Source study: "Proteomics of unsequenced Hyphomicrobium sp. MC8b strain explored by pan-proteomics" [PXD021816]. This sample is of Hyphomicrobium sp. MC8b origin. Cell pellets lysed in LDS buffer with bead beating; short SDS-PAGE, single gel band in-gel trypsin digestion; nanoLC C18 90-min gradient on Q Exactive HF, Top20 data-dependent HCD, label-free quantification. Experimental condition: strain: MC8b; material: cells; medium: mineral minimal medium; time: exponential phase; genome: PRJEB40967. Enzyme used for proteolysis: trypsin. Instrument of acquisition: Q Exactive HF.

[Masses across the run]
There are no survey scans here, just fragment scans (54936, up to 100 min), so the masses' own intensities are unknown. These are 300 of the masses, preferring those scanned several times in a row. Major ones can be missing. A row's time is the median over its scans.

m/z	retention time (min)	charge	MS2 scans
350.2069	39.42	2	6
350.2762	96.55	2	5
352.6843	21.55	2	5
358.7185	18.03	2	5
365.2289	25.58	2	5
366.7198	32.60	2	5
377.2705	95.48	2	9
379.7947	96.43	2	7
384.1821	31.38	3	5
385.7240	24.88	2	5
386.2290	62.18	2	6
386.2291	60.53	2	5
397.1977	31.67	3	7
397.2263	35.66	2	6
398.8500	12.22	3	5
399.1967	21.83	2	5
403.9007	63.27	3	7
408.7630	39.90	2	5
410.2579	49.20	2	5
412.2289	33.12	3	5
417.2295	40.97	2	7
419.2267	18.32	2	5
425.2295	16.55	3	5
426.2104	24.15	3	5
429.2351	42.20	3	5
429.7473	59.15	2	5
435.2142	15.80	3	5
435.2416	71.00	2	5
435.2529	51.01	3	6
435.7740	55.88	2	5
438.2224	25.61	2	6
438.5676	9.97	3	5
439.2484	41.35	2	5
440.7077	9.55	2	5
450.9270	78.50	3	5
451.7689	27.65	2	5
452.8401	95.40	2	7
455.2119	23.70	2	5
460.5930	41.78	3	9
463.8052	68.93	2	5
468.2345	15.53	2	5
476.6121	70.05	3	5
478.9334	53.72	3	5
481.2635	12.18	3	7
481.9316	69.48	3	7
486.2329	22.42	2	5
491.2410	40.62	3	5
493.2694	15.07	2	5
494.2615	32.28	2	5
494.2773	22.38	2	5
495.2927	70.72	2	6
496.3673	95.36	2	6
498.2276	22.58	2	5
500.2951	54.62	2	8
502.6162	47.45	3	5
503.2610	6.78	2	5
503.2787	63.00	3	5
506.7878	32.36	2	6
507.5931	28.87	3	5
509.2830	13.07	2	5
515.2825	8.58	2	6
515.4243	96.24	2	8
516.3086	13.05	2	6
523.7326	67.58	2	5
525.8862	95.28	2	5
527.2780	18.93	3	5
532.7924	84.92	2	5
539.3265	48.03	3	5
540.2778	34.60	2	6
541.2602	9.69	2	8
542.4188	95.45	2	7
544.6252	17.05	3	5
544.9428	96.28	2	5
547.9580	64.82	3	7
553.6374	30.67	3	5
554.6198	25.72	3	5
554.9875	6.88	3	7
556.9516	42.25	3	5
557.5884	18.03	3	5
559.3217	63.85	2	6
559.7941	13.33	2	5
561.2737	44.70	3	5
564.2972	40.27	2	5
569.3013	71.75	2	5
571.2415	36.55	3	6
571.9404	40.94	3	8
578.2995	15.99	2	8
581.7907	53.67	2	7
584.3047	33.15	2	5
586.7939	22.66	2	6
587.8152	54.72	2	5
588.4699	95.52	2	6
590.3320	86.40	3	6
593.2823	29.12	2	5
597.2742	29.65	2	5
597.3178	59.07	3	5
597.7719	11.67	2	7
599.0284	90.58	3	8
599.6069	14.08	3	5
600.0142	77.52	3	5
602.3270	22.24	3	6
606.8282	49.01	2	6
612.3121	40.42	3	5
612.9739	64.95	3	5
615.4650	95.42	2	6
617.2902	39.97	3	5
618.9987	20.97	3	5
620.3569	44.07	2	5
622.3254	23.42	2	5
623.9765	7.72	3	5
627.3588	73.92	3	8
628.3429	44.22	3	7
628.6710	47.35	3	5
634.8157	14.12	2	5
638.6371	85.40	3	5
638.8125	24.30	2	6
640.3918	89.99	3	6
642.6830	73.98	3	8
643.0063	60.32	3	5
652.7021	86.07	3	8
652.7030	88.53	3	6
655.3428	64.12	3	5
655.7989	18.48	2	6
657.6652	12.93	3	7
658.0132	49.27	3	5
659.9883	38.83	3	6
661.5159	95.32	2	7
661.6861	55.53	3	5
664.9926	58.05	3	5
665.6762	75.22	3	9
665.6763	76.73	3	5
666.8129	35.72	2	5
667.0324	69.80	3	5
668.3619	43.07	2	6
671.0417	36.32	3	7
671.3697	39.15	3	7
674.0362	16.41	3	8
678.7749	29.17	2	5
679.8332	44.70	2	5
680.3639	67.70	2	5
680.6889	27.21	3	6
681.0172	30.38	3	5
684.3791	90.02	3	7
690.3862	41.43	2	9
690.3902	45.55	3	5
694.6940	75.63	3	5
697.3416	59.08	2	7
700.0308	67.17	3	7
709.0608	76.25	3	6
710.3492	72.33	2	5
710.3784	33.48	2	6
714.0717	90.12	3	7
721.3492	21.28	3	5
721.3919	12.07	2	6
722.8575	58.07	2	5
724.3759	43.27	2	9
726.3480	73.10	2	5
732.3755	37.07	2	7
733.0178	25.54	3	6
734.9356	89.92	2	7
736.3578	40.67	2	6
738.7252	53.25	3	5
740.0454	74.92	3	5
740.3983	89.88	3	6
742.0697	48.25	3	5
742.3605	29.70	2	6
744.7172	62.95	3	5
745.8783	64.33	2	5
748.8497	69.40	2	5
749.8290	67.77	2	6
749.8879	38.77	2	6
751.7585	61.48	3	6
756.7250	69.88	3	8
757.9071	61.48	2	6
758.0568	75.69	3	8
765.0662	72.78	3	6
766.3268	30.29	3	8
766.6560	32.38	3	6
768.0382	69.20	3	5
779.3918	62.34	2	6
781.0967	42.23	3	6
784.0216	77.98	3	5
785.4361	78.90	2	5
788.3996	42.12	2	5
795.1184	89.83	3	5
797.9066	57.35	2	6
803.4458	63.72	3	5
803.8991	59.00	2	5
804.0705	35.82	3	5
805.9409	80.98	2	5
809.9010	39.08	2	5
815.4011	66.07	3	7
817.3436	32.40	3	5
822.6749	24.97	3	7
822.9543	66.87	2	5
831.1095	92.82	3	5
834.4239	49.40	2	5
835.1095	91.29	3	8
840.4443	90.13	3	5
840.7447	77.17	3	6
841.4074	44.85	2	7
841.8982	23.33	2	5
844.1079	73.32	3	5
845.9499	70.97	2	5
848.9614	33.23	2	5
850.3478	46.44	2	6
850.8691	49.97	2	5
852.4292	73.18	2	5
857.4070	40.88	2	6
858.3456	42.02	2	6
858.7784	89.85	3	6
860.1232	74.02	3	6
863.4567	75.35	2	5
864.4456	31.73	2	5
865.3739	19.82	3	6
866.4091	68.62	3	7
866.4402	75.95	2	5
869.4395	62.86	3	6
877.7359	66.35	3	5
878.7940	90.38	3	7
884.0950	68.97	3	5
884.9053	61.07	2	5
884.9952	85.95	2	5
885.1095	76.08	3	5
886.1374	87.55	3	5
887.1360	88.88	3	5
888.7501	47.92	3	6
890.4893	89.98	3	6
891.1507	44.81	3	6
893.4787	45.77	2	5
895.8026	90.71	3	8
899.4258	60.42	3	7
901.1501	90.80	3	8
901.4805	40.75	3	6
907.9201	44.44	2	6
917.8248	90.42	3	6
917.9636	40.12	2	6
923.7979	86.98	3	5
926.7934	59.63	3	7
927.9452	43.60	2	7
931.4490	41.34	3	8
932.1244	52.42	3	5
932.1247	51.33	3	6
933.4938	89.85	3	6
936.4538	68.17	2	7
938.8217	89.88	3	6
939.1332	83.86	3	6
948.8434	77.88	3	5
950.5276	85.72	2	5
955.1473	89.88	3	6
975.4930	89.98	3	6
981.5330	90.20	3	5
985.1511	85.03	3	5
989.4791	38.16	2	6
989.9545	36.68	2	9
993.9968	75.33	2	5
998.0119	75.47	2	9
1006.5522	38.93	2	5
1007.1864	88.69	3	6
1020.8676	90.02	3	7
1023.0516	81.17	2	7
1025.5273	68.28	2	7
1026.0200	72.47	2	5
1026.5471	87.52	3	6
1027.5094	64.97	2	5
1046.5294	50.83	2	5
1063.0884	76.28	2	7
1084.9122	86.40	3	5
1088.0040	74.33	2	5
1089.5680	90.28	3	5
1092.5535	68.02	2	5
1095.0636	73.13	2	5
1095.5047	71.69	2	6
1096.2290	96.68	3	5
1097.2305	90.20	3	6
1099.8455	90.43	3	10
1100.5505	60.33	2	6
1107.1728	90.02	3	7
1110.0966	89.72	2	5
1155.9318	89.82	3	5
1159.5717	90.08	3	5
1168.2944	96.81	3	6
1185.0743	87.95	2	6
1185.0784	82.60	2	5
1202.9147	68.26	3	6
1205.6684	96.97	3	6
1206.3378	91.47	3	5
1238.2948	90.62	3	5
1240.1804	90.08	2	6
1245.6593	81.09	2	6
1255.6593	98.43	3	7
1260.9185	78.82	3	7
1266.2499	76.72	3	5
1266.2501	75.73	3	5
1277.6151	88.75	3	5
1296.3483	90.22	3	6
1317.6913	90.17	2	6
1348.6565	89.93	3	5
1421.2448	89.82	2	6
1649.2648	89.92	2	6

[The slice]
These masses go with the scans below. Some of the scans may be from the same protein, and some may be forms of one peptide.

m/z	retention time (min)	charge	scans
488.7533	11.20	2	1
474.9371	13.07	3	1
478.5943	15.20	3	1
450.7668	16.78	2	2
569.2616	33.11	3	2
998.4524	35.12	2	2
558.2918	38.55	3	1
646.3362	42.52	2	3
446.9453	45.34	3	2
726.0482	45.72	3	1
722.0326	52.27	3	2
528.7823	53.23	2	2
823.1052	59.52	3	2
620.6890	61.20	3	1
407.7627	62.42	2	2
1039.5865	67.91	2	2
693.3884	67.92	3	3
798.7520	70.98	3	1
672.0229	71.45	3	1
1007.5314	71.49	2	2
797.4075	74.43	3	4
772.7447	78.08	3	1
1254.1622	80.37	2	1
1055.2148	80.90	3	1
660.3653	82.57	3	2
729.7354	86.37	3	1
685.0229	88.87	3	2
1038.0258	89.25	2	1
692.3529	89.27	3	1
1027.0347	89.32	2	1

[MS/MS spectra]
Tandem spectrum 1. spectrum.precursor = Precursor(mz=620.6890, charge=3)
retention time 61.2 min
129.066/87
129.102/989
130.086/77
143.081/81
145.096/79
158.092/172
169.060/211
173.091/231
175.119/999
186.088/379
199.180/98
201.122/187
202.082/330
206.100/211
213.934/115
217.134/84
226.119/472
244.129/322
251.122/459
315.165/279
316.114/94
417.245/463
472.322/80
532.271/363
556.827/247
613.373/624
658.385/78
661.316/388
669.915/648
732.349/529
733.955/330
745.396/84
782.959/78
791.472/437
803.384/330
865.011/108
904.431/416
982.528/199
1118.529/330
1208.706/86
Fragment annotation: y_1 175.119, y_12++ 669.915, y_11++ 613.373, a_2 251.122, y_14++ 791.472, y_13++ 733.955, y_10++ 556.827, y_9-NH3 982.528, y_1-NH3 158.092, y_15++ 865.011, y_11-NH3 1208.706, y_4 472.322, y_6 658.385, y_14-NH3++ 782.959
Putative peptide: MFDKILIANRGEIALR [high]
Protein: Biotin carboxylase (SAMN04488557_2432, A0A1I7NJH5, Hyphomicrobium facile)
Another precursor seems to contribute: GQSNLLKDVTAAEDLER (3+), giving b_2 186.088, y_3 417.245, y_4 532.271, y_5 661.316, y_6 732.349, y_7 803.384, y_8 904.431, y_10 1118.529

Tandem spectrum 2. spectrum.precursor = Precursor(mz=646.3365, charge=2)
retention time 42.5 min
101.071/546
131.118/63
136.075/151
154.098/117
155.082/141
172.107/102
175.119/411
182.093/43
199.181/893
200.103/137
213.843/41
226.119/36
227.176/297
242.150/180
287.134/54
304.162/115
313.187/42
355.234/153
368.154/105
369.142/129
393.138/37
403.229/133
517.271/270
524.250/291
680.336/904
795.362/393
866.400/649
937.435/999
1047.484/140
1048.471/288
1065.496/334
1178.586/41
Fragment annotation: y_8 937.435, y_5 680.336, a_2 199.181, y_7 866.400, immonium Q 101.071, y_1 175.119, y_6 795.362, y_9 1065.496, b_2 227.176, y_9-H2O++ 524.250, y_9-NH3 1048.471, y_4 517.271, internal LQ 242.150, b_3 355.234, immonium Y 136.075, y_9-H2O 1047.484, internal QA 200.103, y_3 403.229, y_2 304.162, internal QA-CO 172.107, y_2-NH3 287.134, internal LQA 313.187, y_10 1178.586, internal DYN 393.138
Putative peptide: LLQAADYNVER [high]
Protein: a variant or close relative of ATP-dependent Clp protease ATP-binding subunit ClpX (clpX, A0A1I7NGC1, Hyphomicrobium facile)

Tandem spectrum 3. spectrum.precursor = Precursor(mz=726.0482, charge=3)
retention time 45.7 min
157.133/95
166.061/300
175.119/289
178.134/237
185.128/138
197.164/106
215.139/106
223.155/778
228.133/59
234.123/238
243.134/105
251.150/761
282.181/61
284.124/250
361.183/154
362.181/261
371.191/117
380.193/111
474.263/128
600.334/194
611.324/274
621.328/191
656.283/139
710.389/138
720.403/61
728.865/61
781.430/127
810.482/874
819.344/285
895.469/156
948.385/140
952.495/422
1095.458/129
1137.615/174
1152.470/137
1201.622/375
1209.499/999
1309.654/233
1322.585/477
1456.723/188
Fragment annotation: a_2 223.155, b_2 251.150, y_9 952.495, y_1 175.119, y_5 611.324, b_3-H2O 362.181, y_13 1309.654, b_5 621.328, y_14 1456.723, y_11 1137.615, y_8 895.469, y_3 361.183, y_6 710.389, y_4 474.263, y_7 781.430, internal EIQ 371.191, b_3 380.193, internal IE-CO 215.139, internal IE 243.134, b_6 720.403, y_14++ 728.865, internal QV 228.133
Putative peptide: HIEIQVFGDGKGNAVHLGER [high]
Protein: a variant or close relative of Biotin carboxylase (SAMN04488557_2432, A0A1I7NJH5, Hyphomicrobium facile)

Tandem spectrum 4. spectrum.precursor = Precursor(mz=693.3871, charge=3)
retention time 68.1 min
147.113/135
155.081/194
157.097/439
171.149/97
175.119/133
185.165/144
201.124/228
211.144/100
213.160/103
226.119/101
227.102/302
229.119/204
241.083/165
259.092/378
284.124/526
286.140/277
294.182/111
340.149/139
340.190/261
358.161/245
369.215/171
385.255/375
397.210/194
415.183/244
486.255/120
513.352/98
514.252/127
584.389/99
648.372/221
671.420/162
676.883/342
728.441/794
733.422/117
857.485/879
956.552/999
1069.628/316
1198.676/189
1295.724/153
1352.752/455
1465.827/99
Fragment annotation: y_9 956.552, y_8 857.485, y_7 728.441, y_13 1352.752, b_2 157.097, internal EE 259.092, y_3 385.255, y_13++ 676.883, b_3 286.140, internal VEE 358.161, b_4 415.183, internal VE-CO 201.124, y_12++ 648.372, internal VE 229.119, internal GPE[+14.0157]V 397.210, internal GP 155.081, y_11 1198.676, internal EE-H2O 241.083, y_6 671.420, y_12 1295.724, internal VI-CO 185.165, internal VEE-H2O 340.149, y_1 175.119, b_5 514.252, a_5 486.255, y_14++ 733.422, internal VI 213.160, internal PL 211.144, y_5 584.389, y_14 1465.827, y_4 513.352
Putative peptide: GVEEVVIGPE[+14.0157]VVEGSAKPLR [medium]
Protein: ATP-dependent Clp protease ATP-binding subunit ClpX (clpX, A0A1I7NGC1, Hyphomicrobium facile), if the peptide is right

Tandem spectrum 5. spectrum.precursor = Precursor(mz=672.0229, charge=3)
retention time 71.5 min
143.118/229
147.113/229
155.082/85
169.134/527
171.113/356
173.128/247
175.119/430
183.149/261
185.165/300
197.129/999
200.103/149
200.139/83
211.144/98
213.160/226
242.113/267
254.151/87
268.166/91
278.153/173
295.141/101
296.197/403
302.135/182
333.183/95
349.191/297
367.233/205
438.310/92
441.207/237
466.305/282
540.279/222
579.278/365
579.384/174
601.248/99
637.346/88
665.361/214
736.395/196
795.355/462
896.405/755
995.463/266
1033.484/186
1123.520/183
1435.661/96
Fragment annotation: y_8 896.405, y_7 795.355, internal PVV 296.197, y_5 579.278, b_2 171.113, y_3 349.191, internal PGS 242.113, y_9 995.463, internal PGSAGA 441.207, y_1 147.113, a_2 143.118, internal GIPV 367.233, y_11 1123.520, internal TEA 302.135, b_6 579.384, y_2 278.153, internal AGA 200.103, y_15 1435.661, internal GIP 268.166, internal VPG 254.151
Putative peptide: LGIPVVPGSAGAVTSETEAMK [high]
Protein: Biotin carboxylase (SAMN04488557_2432, A0A1I7NJH5, Hyphomicrobium facile)

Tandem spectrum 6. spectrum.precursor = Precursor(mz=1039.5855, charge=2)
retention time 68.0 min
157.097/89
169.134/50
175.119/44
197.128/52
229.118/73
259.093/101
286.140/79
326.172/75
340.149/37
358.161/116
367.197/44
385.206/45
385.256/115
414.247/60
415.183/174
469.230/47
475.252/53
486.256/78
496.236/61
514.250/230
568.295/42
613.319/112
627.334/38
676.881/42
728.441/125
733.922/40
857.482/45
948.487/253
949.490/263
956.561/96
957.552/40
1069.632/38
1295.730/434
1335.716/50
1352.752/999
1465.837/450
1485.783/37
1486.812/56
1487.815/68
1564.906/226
Fragment annotation: y_13 1352.752, y_14 1465.837, y_12 1295.730, b_5 514.250, y_15 1564.906, b_4 415.183, y_7 728.441, internal VEE 358.161, y_3 385.256, b_6 613.319, internal EE 259.093, y_9 956.561, b_2 157.097, b_3 286.140, a_5 486.256, internal VE 229.118, b_5-H2O 496.236, y_13-NH3 1335.716, y_8 857.482, internal VVEG 385.206, y_1 175.119, internal PE[+14.0157]VVE 568.295, y_13++ 676.881, internal VEE-H2O 340.149
Putative peptide: GVEEVVIGPE[+14.0157]VVEGSAKPLR [medium]
Protein: ATP-dependent Clp protease ATP-binding subunit ClpX (clpX, A0A1I7NGC1, Hyphomicrobium facile), if the peptide is right

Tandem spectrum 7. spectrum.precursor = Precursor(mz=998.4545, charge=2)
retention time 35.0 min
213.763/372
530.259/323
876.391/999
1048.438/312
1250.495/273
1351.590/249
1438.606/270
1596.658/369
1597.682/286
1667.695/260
Fragment annotation: y_8 876.391, y_16 1596.658, y_4 530.259, y_10 1048.438, y_14 1438.606, y_17 1667.695, y_13 1351.590
Putative peptide: GASLAGTSTTTGDGGMTPEER [low]; else GASIAGTSTTTGDGGMTPEER [low]
The I/L forms fit the peaks equally well.
Protein: Glutamate synthase domain-containing protein 2 (SAMN04488557_3089, A0A1I7NRR2, Hyphomicrobium facile)

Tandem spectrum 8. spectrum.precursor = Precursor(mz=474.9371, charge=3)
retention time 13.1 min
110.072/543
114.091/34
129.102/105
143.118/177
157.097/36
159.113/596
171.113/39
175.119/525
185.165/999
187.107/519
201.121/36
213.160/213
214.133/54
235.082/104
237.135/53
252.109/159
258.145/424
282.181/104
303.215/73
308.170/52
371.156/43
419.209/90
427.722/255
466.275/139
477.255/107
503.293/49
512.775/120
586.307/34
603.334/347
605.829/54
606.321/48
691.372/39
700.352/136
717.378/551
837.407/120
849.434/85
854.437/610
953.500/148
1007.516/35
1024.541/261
Fragment annotation: a_2 185.165, y_6 854.437, internal SV-CO 159.113, y_5 717.378, immonium H 110.072, y_1 175.119, internal SV 187.107, internal SVA 258.145, y_4 603.334, y_8 1024.541, y_6++ 427.722, b_2 213.160, internal VA-CO 143.118, internal HN 252.109, y_7 953.500, y_3 466.275, y_5-NH3 700.352, y_6-NH3 837.407, y_8++ 512.775, y_7++ 477.255, b_3-H2O 282.181, y_6-NH3++ 419.209, y_2 303.215, y_10++ 605.829, internal VH 237.135, internal AVH 308.170, internal VA 171.113, internal LS 201.121, y_8-NH3 1007.516, y_4-NH3 586.307
Putative peptide: VLSVAVHNHYKR [high]
Protein: ATP-dependent Clp protease ATP-binding subunit ClpX (clpX, A0A1I7NGC1, Hyphomicrobium facile)

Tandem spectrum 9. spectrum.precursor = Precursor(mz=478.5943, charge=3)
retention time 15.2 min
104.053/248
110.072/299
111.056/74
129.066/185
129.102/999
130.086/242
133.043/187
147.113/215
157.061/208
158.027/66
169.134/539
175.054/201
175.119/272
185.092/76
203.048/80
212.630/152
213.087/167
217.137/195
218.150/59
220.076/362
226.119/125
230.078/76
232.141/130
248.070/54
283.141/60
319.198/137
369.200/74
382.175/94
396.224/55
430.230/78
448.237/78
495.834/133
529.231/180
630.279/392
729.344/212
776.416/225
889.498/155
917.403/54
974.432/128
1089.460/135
Fragment annotation: y_1-H2O 129.102, immonium M 104.053, y_1-NH3 130.086, y_7 776.416, y_1 147.113, a_2 217.137, y_8 889.498, y_3 319.198, y_4-H2O 430.230, y_4 448.237, y_2 218.150
Putative peptide: IMGDKIEAKETAK [high]
Protein: Biotin carboxylase (SAMN04488557_2432, A0A1I7NJH5, Hyphomicrobium facile)

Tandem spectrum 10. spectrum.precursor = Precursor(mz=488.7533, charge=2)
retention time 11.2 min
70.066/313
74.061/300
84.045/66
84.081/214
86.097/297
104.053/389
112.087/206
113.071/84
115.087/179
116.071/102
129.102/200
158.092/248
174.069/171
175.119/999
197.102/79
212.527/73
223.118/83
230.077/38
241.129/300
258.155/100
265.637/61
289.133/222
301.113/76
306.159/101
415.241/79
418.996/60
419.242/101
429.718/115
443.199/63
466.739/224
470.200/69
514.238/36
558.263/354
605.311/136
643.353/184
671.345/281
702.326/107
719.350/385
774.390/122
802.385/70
Fragment annotation: y_1 175.119, immonium M 104.053, y_6 719.350, b_5 558.263, a_1 74.061, b_2-NH3 241.129, immonium L/I 86.097, b_6 671.345, y_1-NH3 158.092, y_2-NH3 289.133, immonium R-NH3 112.087, a_6 643.353, y_5 605.311, a_7 774.390, y_7-NH3++ 429.718, y_6-NH3 702.326, y_2 306.159, y_3 419.242, b_2 258.155, internal NDA 301.113, b_7 802.385, b_4-NH3 470.200, internal ND 230.077
Putative peptide: TRNDALMR [high]
Protein: Biotin carboxylase (SAMN04488557_2432, A0A1I7NJH5, Hyphomicrobium facile)

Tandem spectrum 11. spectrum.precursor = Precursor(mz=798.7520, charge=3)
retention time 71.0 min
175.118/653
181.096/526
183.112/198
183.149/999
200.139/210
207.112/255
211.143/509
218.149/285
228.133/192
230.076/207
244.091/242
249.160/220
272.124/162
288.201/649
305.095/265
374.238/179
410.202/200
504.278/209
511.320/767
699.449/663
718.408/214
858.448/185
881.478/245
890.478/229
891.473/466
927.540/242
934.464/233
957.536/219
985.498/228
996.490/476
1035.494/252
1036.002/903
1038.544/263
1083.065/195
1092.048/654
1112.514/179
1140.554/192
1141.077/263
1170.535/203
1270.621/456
Fragment annotation: a_2 183.149, y_18++ 13C 1036.002, y_19++ 1092.048, y_1 175.118, y_2 288.201, b_2 211.143, y_8 996.490, y_18++ 1035.494, y_7 881.478, y_16++ 934.464, y_6 718.408, y_4 504.278
Putative peptide: IPLTTPRPSATFDDYTLSEIR with an M+1 precursor [fairly high]
Protein: Glutamate synthase domain-containing protein 2 (SAMN04488557_3089, A0A1I7NRR2, Hyphomicrobium facile)

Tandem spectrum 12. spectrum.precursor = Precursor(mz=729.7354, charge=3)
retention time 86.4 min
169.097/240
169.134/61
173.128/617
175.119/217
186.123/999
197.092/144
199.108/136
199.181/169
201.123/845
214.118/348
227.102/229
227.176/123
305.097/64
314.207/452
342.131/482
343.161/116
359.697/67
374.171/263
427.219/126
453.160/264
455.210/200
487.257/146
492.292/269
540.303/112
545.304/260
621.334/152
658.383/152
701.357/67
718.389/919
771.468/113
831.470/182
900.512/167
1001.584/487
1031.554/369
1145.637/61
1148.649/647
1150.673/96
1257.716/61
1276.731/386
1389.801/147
Fragment annotation: a_2 186.123, y_6 718.389, y_10 1148.649, y_9 1001.584, internal PED 342.131, y_11 1276.731, b_2 214.118, y_4 492.292, internal PEF 374.171, internal EP 227.102, y_1 175.119, internal VEPE 455.210, y_7 831.470, internal LL-CO 199.181, y_5 621.334, internal IPEF 487.257, b_2-NH3 197.092, internal EP-CO 199.108, internal LL 227.176, b_3 343.161, y_6++ 359.697, y_6-NH3 701.357
Putative peptide: NVEPEDLLKFGLIPEFIGR with an M+1 precursor [high]
Protein: ATP-dependent Clp protease ATP-binding subunit ClpX (clpX, A0A1I7NGC1, Hyphomicrobium facile)

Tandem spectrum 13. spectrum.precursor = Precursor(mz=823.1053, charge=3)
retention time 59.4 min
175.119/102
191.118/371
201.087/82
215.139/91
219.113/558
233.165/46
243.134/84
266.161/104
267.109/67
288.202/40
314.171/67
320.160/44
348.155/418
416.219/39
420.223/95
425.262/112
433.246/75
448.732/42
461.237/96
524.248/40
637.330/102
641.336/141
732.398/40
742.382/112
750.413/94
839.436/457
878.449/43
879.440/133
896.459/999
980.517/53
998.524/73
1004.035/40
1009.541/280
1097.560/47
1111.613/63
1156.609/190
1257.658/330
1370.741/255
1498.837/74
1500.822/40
Fragment annotation: y_8 896.459, b_2 219.113, y_7 839.436, b_3 348.155, a_2 191.118, y_11 1257.658, y_9 1009.541, y_12 1370.741, y_10 1156.609, y_5 641.336, y_6 742.382, y_3 425.262, internal HK 266.161, y_1 175.119, b_4 461.237, y_7++ 420.223, internal IT 215.139, internal EI 243.134, internal AE 201.087, a_4 433.246, y_13 1498.837, internal EH 267.109, internal AEI 314.171, b_9 1097.560, a_3 320.160, y_8-H2O 878.449, y_8++ 448.732, internal EEHK 524.248, y_17++ 1004.035, y_2 288.202
Putative peptide: FAEILEEHKITFIGPTSEHIR [high]
Protein: Biotin carboxylase (SAMN04488557_2432, A0A1I7NJH5, Hyphomicrobium facile)

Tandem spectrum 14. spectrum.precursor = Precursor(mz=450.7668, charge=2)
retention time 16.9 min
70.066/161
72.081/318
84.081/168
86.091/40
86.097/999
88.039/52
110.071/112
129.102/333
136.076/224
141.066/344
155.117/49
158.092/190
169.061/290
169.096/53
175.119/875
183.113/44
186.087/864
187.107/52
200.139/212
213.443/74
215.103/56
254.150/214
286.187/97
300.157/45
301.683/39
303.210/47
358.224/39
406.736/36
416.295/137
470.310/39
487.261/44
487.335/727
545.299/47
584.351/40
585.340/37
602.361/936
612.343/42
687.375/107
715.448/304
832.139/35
Fragment annotation: immonium L/I 86.097, y_5 602.361, y_1 175.119, b_2 186.087, y_4 487.335, y_6 715.448, b_2-NH3 169.061, a_2 158.092, immonium K-NH3 84.081, y_3 416.295, y_2-NH3 286.187, immonium D 88.039, y_2 303.210, internal IDA 300.157, y_5-H2O 584.351, y_4-NH3 470.310, y_6++ 358.224, y_5++ 301.683, y_5-NH3 585.340, y_7-NH3++ 406.736
Putative peptide: ANIDALKR [high]
Protein: S-methyl-5'-thioadenosine phosphorylase (mtnP, N0B9E2, Hyphomicrobium denitrificans)

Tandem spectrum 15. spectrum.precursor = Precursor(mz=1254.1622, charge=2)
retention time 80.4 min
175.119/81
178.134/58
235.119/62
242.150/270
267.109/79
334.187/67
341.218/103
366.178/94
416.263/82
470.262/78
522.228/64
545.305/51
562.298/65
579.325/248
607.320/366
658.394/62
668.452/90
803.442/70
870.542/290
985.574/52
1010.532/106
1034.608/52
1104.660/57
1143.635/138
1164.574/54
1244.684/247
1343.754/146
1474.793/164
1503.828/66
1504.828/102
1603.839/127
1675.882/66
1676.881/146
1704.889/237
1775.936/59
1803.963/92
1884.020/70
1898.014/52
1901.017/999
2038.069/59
Fragment annotation: y_17 1901.017, b_5 607.320, y_7 870.542, b_2 242.150, a_5 579.325, y_11 1244.684, y_15 1704.889, y_13 1474.793, y_12 1343.754, y_10 1143.635, y_14 1603.839, y_18-H2O++ 1010.532, b_3 341.218, internal VEH 366.178, y_16 1803.963, y_3 416.263, y_1 175.119, internal EH 267.109, b_4 470.262, b_7 803.442, internal HPV 334.187, internal HP 235.119, y_5 658.394, y_18 2038.069, b_10 1164.574, y_8 985.574, y_4 545.305
Putative peptide: LQVEHPVTEMVTGTDLVLEQIR [high]
Protein: Biotin carboxylase (SAMN04488557_2432, A0A1I7NJH5, Hyphomicrobium facile)

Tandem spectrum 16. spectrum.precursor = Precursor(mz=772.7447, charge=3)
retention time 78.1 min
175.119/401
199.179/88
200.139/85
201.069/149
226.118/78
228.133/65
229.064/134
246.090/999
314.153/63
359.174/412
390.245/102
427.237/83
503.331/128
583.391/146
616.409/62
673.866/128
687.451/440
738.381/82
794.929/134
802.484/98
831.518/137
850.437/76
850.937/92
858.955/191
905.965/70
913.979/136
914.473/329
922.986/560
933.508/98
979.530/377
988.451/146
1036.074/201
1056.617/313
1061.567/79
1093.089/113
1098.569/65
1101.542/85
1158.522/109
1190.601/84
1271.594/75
Fragment annotation: none
Putative peptide: no confident match

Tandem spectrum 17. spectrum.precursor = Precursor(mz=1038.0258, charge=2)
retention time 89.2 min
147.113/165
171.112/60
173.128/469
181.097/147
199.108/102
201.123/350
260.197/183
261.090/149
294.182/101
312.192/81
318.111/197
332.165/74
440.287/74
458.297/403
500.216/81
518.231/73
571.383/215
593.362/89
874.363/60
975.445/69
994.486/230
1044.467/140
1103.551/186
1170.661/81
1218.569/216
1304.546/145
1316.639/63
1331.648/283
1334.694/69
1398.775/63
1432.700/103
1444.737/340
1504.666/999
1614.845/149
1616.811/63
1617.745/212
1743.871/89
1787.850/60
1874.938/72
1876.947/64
Fragment annotation: b_13 1504.666, a_2 173.128, y_4 458.297, b_2 201.123, y_12 1444.737, y_11 1331.648, b_9 994.486, y_10 1218.569, y_5 571.383, b_14 1617.745, internal MEG 318.111, y_2 260.197, y_1 147.113, y_14 1614.845, internal ME 261.090, internal PT-H2O 181.097, internal PT 199.108, internal LPT-H2O 294.182, y_15 1743.871, internal LPT 312.192, b_5-H2O 500.216, y_4-H2O 440.287, b_3 332.165, b_5 518.231, y_16 1874.938, internal GI 171.112
Putative peptide: SIMEGILLDTMYDLPTLK, carrying a sodium ion in place of a proton (+21.982 Da) at an undetermined site [fairly high]
Protein: ATP-dependent Clp protease ATP-binding subunit ClpX (clpX, A0A1I7NGC1, Hyphomicrobium facile)

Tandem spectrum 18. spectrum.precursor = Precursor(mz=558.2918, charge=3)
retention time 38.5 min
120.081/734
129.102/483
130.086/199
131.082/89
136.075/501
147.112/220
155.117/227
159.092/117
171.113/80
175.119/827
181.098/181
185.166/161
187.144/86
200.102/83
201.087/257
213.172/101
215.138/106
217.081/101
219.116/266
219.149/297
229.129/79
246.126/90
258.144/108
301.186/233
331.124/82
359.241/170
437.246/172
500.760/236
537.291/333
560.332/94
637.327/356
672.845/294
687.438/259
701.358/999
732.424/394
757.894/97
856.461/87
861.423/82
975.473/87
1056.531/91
Fragment annotation: y_14++ 701.358, y_1 175.119, y_12++ 637.327, y_10++ 537.291, y_13++ 672.845, y_8++ 437.246, y_3 359.241, y_15++ 757.894, y_10-NH3 1056.531, a_2 131.082, y_8-NH3 856.461, internal GAA 200.102, y_2-NH3 229.129
Putative peptide: GTLGAAEAESARAEIAR [high]
Protein: Cytochrome c-type biogenesis protein CcmH (SAMN04488557_4203, A0A1I7NWY6, Hyphomicrobium facile)

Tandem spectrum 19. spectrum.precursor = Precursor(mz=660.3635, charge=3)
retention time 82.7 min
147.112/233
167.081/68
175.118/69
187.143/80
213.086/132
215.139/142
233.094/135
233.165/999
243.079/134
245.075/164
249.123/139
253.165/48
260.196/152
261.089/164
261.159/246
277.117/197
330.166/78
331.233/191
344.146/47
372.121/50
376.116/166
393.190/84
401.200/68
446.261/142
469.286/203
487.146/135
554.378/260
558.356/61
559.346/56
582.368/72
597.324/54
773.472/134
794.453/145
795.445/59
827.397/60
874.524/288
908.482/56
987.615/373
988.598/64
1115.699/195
Fragment annotation: a_2 233.165, y_9 987.615, y_8 874.524, b_2 261.159, y_1 147.112, internal FE 277.117, y_10 1115.699, y_3 331.233, internal MED 376.116, internal EM 261.089, internal ED 245.075, y_2 260.196, internal LT 215.139, y_4 446.261, internal FE-CO 249.123, internal EM-CO 233.094, internal EM-H2O 243.079, y_7 773.472, internal LT-CO 187.143, internal TLD 330.166, internal TLDA 401.200, y_10++ 558.356, y_14++ 795.445, y_5 559.346, b_16-NH3++ 908.482, internal EDV 344.146
Putative peptide: LFEMEDVKLTITLDALK [high]
Protein: a variant or close relative of ATP-dependent Clp protease ATP-binding subunit ClpX (clpX, A0A1I7NGC1, Hyphomicrobium facile)

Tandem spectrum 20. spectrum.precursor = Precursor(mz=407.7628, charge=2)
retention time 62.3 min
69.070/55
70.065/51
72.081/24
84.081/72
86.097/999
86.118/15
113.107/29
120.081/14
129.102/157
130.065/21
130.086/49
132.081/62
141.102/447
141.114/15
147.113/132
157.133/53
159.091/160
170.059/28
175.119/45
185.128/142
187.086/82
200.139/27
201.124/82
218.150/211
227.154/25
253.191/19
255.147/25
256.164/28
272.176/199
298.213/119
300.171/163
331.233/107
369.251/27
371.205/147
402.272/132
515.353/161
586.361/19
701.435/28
Fragment annotation: immonium L/I 86.097, y_2 218.150, a_2 272.176, b_2 300.171, y_5 515.353, immonium W 159.091, y_1-H2O 129.102, internal WLA 371.205, internal LA 185.128, y_1 147.113, y_4 402.272, internal LAL 298.213, y_3 331.233, y_2-NH3 201.124, immonium K-NH3 84.081, internal LA-CO 157.133, y_1-NH3 130.086, y_6 701.435, internal ALA 256.164, internal LALA 369.251, y_2-H2O 200.139
Putative peptide: IWLALAK [high]
Protein: Cytochrome c-type biogenesis protein CcmH (SAMN04488557_4203, A0A1I7NWY6, Hyphomicrobium facile)

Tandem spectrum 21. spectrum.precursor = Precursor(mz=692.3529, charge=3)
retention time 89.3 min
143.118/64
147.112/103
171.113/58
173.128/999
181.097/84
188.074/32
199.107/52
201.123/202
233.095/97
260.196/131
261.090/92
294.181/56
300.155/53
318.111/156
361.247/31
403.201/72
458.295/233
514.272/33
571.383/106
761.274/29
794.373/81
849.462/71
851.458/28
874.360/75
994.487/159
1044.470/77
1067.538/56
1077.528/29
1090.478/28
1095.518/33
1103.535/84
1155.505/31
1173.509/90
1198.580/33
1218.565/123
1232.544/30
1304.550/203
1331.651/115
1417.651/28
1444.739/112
The same neutral mass as scan 17, at another charge and at about the same time. Shared peaks include scan 17's b_9, y_1, y_2, y_4, y_5, y_10, y_11 and y_12.
Fragment annotation: a_2 173.128, y_4 458.295, b_2 201.123, b_9 994.487, internal MEG 318.111, y_2 260.196, y_10 1218.565, y_11 1331.651, y_12 1444.739, y_5 571.383, y_1 147.112, internal TM 233.095, internal ME 261.090, internal PT-H2O 181.097, y_7 849.462, internal GI-CO 143.118, internal GI 171.113, internal EGI 300.155, internal PT 199.107, y_3 361.247, b_10-H2O 1077.528
Putative peptide: SIMEGILLDTMYDLPTLK with a sodium ion in place of a proton (+21.982 Da); the site is not settled [fairly high]
Protein: ATP-dependent Clp protease ATP-binding subunit ClpX (clpX, A0A1I7NGC1, Hyphomicrobium facile)

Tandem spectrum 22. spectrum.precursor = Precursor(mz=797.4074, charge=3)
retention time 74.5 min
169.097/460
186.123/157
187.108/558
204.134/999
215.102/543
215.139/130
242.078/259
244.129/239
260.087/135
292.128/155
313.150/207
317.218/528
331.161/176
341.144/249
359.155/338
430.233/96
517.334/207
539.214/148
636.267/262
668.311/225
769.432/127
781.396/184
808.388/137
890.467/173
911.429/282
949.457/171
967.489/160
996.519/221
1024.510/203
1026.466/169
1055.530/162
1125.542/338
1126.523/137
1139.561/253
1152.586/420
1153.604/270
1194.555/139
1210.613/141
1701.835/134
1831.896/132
Fragment annotation: y_2 204.134, a_2 187.108, b_2 215.102, y_3 317.218, y_10 1152.586, b_4 359.155, b_10 1125.542, internal PPYYD 636.267, internal DSG-H2O 242.078, b_4-H2O 341.144, internal SGV 244.129, y_5 517.334, a_4 331.161, y_9 1055.530, y_2-H2O 186.123, internal YQ 292.128, internal PYYD 539.214, internal DSG 260.087
Putative peptide: VDSGVYQGYRIPPYYDSLIGK [fairly high]
Protein: a variant or close relative of Biotin carboxylase (SAMN04488557_2432, A0A1I7NJH5, Hyphomicrobium facile)

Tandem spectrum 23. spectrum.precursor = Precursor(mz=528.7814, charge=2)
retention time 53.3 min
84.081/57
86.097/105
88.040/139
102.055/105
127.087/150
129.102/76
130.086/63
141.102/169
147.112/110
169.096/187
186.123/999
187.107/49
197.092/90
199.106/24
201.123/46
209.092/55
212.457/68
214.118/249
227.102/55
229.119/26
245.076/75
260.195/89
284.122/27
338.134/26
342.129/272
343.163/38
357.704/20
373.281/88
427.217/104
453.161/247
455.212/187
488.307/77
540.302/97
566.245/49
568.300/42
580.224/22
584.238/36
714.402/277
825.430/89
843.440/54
Fragment annotation: a_2 186.123, y_6 714.402, internal PED 342.129, b_2 214.118, internal VEPE 455.212, immonium D 88.040, y_1 147.112, immonium E 102.055, immonium L/I 86.097, b_2-NH3 197.092, y_2 260.195, y_7-H2O 825.430, y_3 373.281, y_4 488.307, y_1-H2O 129.102, internal ED 245.076, y_1-NH3 130.086, immonium K-NH3 84.081, internal EP-H2O 209.092, internal EP 227.102, y_7 843.440, internal VE-CO 201.123, internal PEDLL 568.300, b_3 343.163, internal VE 229.119, internal EP-CO 199.106, y_6++ 357.704
Putative peptide: NVEPEDLLK [high]
Protein: ATP-dependent Clp protease ATP-binding subunit ClpX (clpX, A0A1I7NGC1, Hyphomicrobium facile)

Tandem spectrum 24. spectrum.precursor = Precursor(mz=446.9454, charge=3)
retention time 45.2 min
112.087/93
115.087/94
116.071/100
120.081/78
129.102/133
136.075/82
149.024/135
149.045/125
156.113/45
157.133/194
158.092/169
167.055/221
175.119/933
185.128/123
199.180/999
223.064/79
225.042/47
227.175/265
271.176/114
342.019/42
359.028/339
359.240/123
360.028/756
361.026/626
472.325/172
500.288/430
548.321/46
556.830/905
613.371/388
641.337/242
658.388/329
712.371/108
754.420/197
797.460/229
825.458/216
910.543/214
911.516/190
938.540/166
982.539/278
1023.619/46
Compared with scan 1, the neutral mass is about 521.23 Da lighter. Recurring here: scan 1's y_1, y_4, y_6, y_10++ and y_11++.
Fragment annotation: a_2 199.180, y_1 175.119, y_10++ 556.830, y_9++ 500.288, y_11++ 613.371, y_6 658.388, y_9-NH3 982.539, b_2 227.175, y_7-NH3 797.460, internal IA-CO 157.133, y_4 472.325, y_1-NH3 158.092, y_3 359.240, internal IA 185.128, y_2-NH3 271.176, immonium R-NH3 112.087, y_10-NH3++ 548.321
Putative peptide: ILIANRGEIALR [high]
Protein: Biotin carboxylase (SAMN04488557_2432, A0A1I7NJH5, Hyphomicrobium facile)

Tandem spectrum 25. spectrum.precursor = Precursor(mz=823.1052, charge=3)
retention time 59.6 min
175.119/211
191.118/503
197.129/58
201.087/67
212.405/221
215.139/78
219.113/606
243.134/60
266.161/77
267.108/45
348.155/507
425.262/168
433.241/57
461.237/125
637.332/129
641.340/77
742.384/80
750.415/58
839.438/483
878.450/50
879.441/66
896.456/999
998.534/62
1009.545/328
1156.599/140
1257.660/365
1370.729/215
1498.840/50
The same precursor as scan 13 and at about the same time. Shared peaks include scan 13's y_6, y_7, y_8, y_9, y_10, y_11, y_12 and y_13.
Fragment annotation: y_8 896.456, b_2 219.113, b_3 348.155, a_2 191.118, y_7 839.438, y_11 1257.660, y_9 1009.545, y_12 1370.729, y_1 175.119, y_3 425.262, y_10 1156.599, b_4 461.237, y_6 742.384, internal IT 215.139, internal HK 266.161, y_5 641.340, internal AE 201.087, y_8-NH3 879.441, internal EI 243.134, internal IT-H2O 197.129, y_13 1498.840, y_8-H2O 878.450, internal EH 267.108
Putative peptide: FAEILEEHKITFIGPTSEHIR [high]
Protein: Biotin carboxylase (SAMN04488557_2432, A0A1I7NJH5, Hyphomicrobium facile)

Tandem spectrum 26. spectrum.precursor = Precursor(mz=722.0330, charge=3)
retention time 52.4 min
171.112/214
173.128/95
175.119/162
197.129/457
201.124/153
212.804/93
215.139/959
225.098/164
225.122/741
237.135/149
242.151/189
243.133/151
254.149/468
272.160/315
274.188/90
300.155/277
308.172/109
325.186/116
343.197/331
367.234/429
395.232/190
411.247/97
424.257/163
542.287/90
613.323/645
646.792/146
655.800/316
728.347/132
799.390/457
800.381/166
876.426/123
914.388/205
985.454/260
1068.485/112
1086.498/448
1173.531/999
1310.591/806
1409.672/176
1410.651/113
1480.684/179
Fragment annotation: y_11 1173.531, a_2 215.139, y_12 1310.591, b_2-H2O 225.122, y_5 613.323, y_7 799.390, y_10 1086.498, internal GIAT 343.197, y_12++ 655.800, a_3 272.160, b_3 300.155, y_9 985.454, internal LG 171.112, b_4-H2O 395.232, internal GIA 242.151, y_14 1480.684, y_13 1409.672, internal HS 225.098, y_1 175.119, internal TV 201.124, b_2 243.133, internal VH 237.135, y_12-H2O++ 646.792, y_6 728.347, y_17++ 876.426, y_10-H2O 1068.485, internal AVH 308.172, y_3 411.247, internal TV-CO 173.128, y_4 542.287, y_2 274.188
Putative peptide: ELGIATVAVHSTADADAMHVR [high]
Protein: Biotin carboxylase (SAMN04488557_2432, A0A1I7NJH5, Hyphomicrobium facile)

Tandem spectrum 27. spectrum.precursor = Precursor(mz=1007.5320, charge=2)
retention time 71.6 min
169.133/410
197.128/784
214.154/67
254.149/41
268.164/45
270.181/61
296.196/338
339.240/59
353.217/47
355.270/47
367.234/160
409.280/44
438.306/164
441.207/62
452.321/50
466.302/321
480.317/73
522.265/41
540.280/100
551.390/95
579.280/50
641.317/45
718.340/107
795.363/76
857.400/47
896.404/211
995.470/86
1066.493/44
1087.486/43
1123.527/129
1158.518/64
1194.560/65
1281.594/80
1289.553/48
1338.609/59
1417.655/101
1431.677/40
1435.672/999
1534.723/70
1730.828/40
The same neutral mass as scan 5, in a different charge state and at about the same time. The peaks in common include scan 5's y_5, y_7, y_8, y_9, y_11 and y_15.
Fragment annotation: y_15 1435.672, internal PVV 296.196, y_8 896.404, internal GIPV 367.234, y_11 1123.527, y_15++ 718.340, y_15-H2O 1417.655, y_9 995.470, y_13 1281.594, y_7 795.363, b_5 480.317, y_16 1534.723, y_12 1194.560, internal PGSAGA 441.207, y_14 1338.609, a_5 452.321, y_5 579.280, internal VVPG 353.217, internal GIP 268.164, y_10 1066.493, internal IPVV 409.280, internal VPG 254.149
Putative peptide: LGIPVVPGSAGAVTSETEAMK [high]
Protein: Biotin carboxylase (SAMN04488557_2432, A0A1I7NJH5, Hyphomicrobium facile)

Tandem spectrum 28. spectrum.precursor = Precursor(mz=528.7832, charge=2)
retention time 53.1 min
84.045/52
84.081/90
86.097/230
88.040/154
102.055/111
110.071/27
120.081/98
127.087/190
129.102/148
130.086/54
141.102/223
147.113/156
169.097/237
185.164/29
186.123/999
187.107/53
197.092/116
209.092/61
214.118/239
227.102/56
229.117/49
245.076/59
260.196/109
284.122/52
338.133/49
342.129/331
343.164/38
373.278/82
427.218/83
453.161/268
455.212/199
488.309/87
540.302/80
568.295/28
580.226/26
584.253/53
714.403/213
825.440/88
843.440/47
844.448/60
Same precursor as scan 23 and at about the same time. Shared peaks include scan 23's b_2, b_3, y_1, y_2, y_3, y_4, y_6 and y_7.
Fragment annotation: a_2 186.123, internal PED 342.129, b_2 214.118, immonium L/I 86.097, y_6 714.403, internal VEPE 455.212, y_1 147.113, immonium D 88.040, y_1-H2O 129.102, b_2-NH3 197.092, immonium E 102.055, y_2 260.196, immonium K-NH3 84.081, y_7-H2O 825.440, y_4 488.309, y_3 373.278, internal EP-H2O 209.092, internal ED 245.076, internal EP 227.102, y_1-NH3 130.086, immonium E-H2O 84.045, internal VE 229.117, y_7 843.440, b_3 343.164, internal PEDLL 568.295
Putative peptide: NVEPEDLLK [high]
Protein: ATP-dependent Clp protease ATP-binding subunit ClpX (clpX, A0A1I7NGC1, Hyphomicrobium facile)

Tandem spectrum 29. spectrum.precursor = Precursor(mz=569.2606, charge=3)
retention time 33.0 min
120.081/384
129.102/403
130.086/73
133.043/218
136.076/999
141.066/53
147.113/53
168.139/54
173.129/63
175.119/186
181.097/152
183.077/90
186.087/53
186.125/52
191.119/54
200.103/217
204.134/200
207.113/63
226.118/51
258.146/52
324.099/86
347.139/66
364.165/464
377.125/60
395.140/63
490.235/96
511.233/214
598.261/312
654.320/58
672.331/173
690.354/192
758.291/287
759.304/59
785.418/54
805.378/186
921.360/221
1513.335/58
Fragment annotation: immonium Y 136.076, y_3 364.165, y_1-H2O 129.102, immonium F 120.081, y_5 598.261, y_6 758.291, y_7 921.360, immonium C(cam) 133.043, b_2 200.103, y_4 511.233, y_2 204.134, b_6 672.331, b_2-NH3 183.077, internal YC[+57.0215] 324.099, y_1-NH3 130.086, y_3-NH3 347.139, internal C[+57.0215]SF 395.140, internal C[+57.0215]SF-H2O 377.125, b_6-H2O 654.320, b_7 785.418, y_1 147.113, y_2-H2O 186.125, internal EK 258.146
Putative peptide: AQEKNTLYC[+57.0215]SFC[+57.0215]GK [high]
Protein: ATP-dependent Clp protease ATP-binding subunit ClpX (clpX, A0A1I7NGC1, Hyphomicrobium facile)

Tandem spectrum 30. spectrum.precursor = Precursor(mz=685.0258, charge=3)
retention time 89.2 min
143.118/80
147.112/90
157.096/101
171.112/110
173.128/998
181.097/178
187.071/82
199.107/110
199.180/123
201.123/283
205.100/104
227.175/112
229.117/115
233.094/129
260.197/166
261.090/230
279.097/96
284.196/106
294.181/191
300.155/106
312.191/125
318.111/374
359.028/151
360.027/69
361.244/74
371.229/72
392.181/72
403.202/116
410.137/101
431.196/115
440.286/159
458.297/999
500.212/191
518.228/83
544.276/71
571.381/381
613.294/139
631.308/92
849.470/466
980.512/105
Relative to scan 21, this peptide measures about 21.98 Da lighter. Shared peaks include that scan's b_2, y_1, y_2, y_3, y_4, y_5 and y_7.
Fragment annotation: y_4 458.297, a_2 173.128, y_7 849.470, y_5 571.381, internal MEG 318.111, b_2 201.123, internal ME 261.090, internal LPT-H2O 294.181, b_5-H2O 500.212, internal PT-H2O 181.097, y_2 260.197, y_4-H2O 440.286, internal TM 233.094, internal LPT 312.191, internal IL-CO 199.180, internal IMEG 431.196, internal LD 229.117, internal IL 227.175, internal PT 199.107, internal GI 171.112, internal GIL 284.196, internal EGI 300.155, y_8 980.512, internal TM-CO 205.100, internal MYD 410.137, internal YD 279.097, b_6 631.308, y_1 147.112, b_5 518.228, internal EG 187.071, internal GI-CO 143.118, y_3 361.244, internal YDL 392.181
Putative peptide: SIMEGILLDTMYDLPTLK [high]
Protein: ATP-dependent Clp protease ATP-binding subunit ClpX (clpX, A0A1I7NGC1, Hyphomicrobium facile)

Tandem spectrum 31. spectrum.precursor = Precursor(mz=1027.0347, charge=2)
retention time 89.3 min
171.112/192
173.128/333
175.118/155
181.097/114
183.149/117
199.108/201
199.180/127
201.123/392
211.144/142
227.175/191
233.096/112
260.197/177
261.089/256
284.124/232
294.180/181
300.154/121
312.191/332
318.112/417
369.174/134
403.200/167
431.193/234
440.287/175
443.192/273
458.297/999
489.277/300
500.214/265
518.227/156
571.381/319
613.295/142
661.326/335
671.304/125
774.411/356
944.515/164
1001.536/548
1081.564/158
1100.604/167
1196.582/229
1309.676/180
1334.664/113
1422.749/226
Same neutral mass as scan 30, at another charge and at about the same time. Shared peaks include that scan's b_2, b_5, y_2, y_4 and y_5.
Fragment annotation: y_4 458.297, internal MEG 318.112, b_2 201.123, a_2 173.128, internal LPT 312.191, y_5 571.381, b_4-H2O 443.192, b_5-H2O 500.214, internal ME 261.089, internal IMEG 431.193, y_10 1196.582, y_12 1422.749, internal PT 199.108, internal GI 171.112, internal IL 227.175, internal LPT-H2O 294.180, y_11 1309.676, y_2 260.197, y_4-H2O 440.287, y_9 1081.564, b_5 518.227, internal LP 211.144, b_6-H2O 613.295, internal IL-CO 199.180, internal EGI 300.154, internal LP-CO 183.149, internal PT-H2O 181.097, internal TM 233.096
Putative peptide: SIMEGILLDTMYDLPTLK [high]
Protein: ATP-dependent Clp protease ATP-binding subunit ClpX (clpX, A0A1I7NGC1, Hyphomicrobium facile)

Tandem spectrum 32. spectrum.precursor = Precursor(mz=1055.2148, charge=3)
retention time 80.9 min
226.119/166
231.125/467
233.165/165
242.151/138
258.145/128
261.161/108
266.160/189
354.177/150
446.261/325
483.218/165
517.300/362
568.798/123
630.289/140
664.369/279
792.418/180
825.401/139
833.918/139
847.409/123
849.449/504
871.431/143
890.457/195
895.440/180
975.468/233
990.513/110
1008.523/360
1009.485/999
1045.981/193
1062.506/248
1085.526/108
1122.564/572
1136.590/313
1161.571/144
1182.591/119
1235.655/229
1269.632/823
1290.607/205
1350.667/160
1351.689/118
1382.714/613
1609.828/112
Fragment annotation: y_10 1009.485, y_12 1269.632, y_13 1382.714, y_11 1122.564, y_9 849.449, y_5 517.300, b_8 1008.523, y_4 446.261, b_9 1136.590, y_6 664.369, b_10 1235.655, b_15++ 890.457, b_2 266.160, y_8 792.418, b_7 895.440, internal PQ 226.119, internal PQQE 483.218, internal FL-CO 233.165, b_11 1350.667, internal PQQ 354.177, internal PQQEF 630.289, b_14-NH3++ 825.401, b_14++ 833.918, internal LQ 242.151, y_2-H2O 258.145, b_9++ 568.798, y_15 1609.828, b_8-H2O 990.513, internal FL 261.161
Putative peptide: KHPQQEFLQVDTTNILFIC[+57.0215]GGAFAGLEK with an M+2 precursor [high]
Protein: ATP-dependent Clp protease ATP-binding subunit ClpX (clpX, A0A1I7NGC1, Hyphomicrobium facile)

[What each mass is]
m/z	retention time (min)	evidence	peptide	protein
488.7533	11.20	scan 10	TRNDALMR	Biotin carboxylase (A0A1I7NJH5)
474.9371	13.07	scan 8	VLSVAVHNHYKR	clpX
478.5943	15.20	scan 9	IMGDKIEAKETAK	Biotin carboxylase (A0A1I7NJH5)
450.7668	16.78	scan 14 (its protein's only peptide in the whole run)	ANIDALKR	mtnP (rests on one peptide)
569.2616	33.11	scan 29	AQEKNTLYC[+57.0215]SFC[+57.0215]GK	clpX
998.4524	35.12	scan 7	GASLAGTSTTTGDGGMTPEER (I or L uncertain)	Glutamate synthase domain-containing protein 2 (A0A1I7NRR2)
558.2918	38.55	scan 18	GTLGAAEAESARAEIAR	Cytochrome c-type biogenesis protein CcmH (A0A1I7NWY6)
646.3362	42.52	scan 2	LLQAADYNVER	a variant or close relative of clpX
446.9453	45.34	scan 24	ILIANRGEIALR	Biotin carboxylase (A0A1I7NJH5)
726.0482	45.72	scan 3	HIEIQVFGDGKGNAVHLGER	a variant or close relative of Biotin carboxylase (A0A1I7NJH5)
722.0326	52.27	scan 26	ELGIATVAVHSTADADAMHVR	Biotin carboxylase (A0A1I7NJH5)
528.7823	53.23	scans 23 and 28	NVEPEDLLK	clpX
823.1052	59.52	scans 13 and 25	FAEILEEHKITFIGPTSEHIR	Biotin carboxylase (A0A1I7NJH5)
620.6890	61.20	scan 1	MFDKILIANRGEIALR	Biotin carboxylase (A0A1I7NJH5)
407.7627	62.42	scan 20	IWLALAK	Cytochrome c-type biogenesis protein CcmH (A0A1I7NWY6)
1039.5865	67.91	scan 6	GVEEVVIGPE[+14.0157]VVEGSAKPLR (uncertain)	clpX, if the peptide is right
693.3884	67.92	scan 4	GVEEVVIGPE[+14.0157]VVEGSAKPLR (uncertain)	clpX, if the peptide is right
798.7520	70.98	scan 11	IPLTTPRPSATFDDYTLSEIR with an M+1 precursor	Glutamate synthase domain-containing protein 2 (A0A1I7NRR2)
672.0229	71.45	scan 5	LGIPVVPGSAGAVTSETEAMK	Biotin carboxylase (A0A1I7NJH5)
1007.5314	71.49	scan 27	LGIPVVPGSAGAVTSETEAMK	Biotin carboxylase (A0A1I7NJH5)
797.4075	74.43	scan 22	VDSGVYQGYRIPPYYDSLIGK	a variant or close relative of Biotin carboxylase (A0A1I7NJH5)
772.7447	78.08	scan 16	no label	-
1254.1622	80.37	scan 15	LQVEHPVTEMVTGTDLVLEQIR	Biotin carboxylase (A0A1I7NJH5)
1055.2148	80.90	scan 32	KHPQQEFLQVDTTNILFIC[+57.0215]GGAFAGLEK with an M+2 precursor	clpX
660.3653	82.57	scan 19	LFEMEDVKLTITLDALK	a variant or close relative of clpX
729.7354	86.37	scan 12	NVEPEDLLKFGLIPEFIGR with an M+1 precursor	clpX
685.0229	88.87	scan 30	SIMEGILLDTMYDLPTLK	clpX
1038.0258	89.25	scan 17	SIMEGILLDTMYDLPTLK with a sodium ion in place of a proton (+21.982 Da); the site is not settled	clpX
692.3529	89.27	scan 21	SIMEGILLDTMYDLPTLK, carrying a sodium ion in place of a proton (+21.982 Da) at an undetermined site	clpX
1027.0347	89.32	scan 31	SIMEGILLDTMYDLPTLK	clpX

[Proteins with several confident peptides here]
- Scans 1, 3, 5, 9, 10, 13, 15, 22, 24, 25, 26 and 27: 10 peptides of Biotin carboxylase (SAMN04488557_2432, A0A1I7NJH5, Hyphomicrobium facile) or of its close relatives.
- Scans 2, 8, 12, 17, 19, 21, 23, 28, 29, 30, 31 and 32: 8 peptides of ATP-dependent Clp protease ATP-binding subunit ClpX (clpX, A0A1I7NGC1, Hyphomicrobium facile) or of its close relatives. Scans 4 and 6 may belong here too.
- Scans 7 and 11: 2 peptides of Glutamate synthase domain-containing protein 2 (SAMN04488557_3089, A0A1I7NRR2, Hyphomicrobium facile). These scans cover residues 5-25 and 111-131 of its 445 residues.
- Scans 18 and 20: 2 peptides of Cytochrome c-type biogenesis protein CcmH (SAMN04488557_4203, A0A1I7NWY6, Hyphomicrobium facile). These scans cover residues 54-70 and 234-240 of its 396 residues.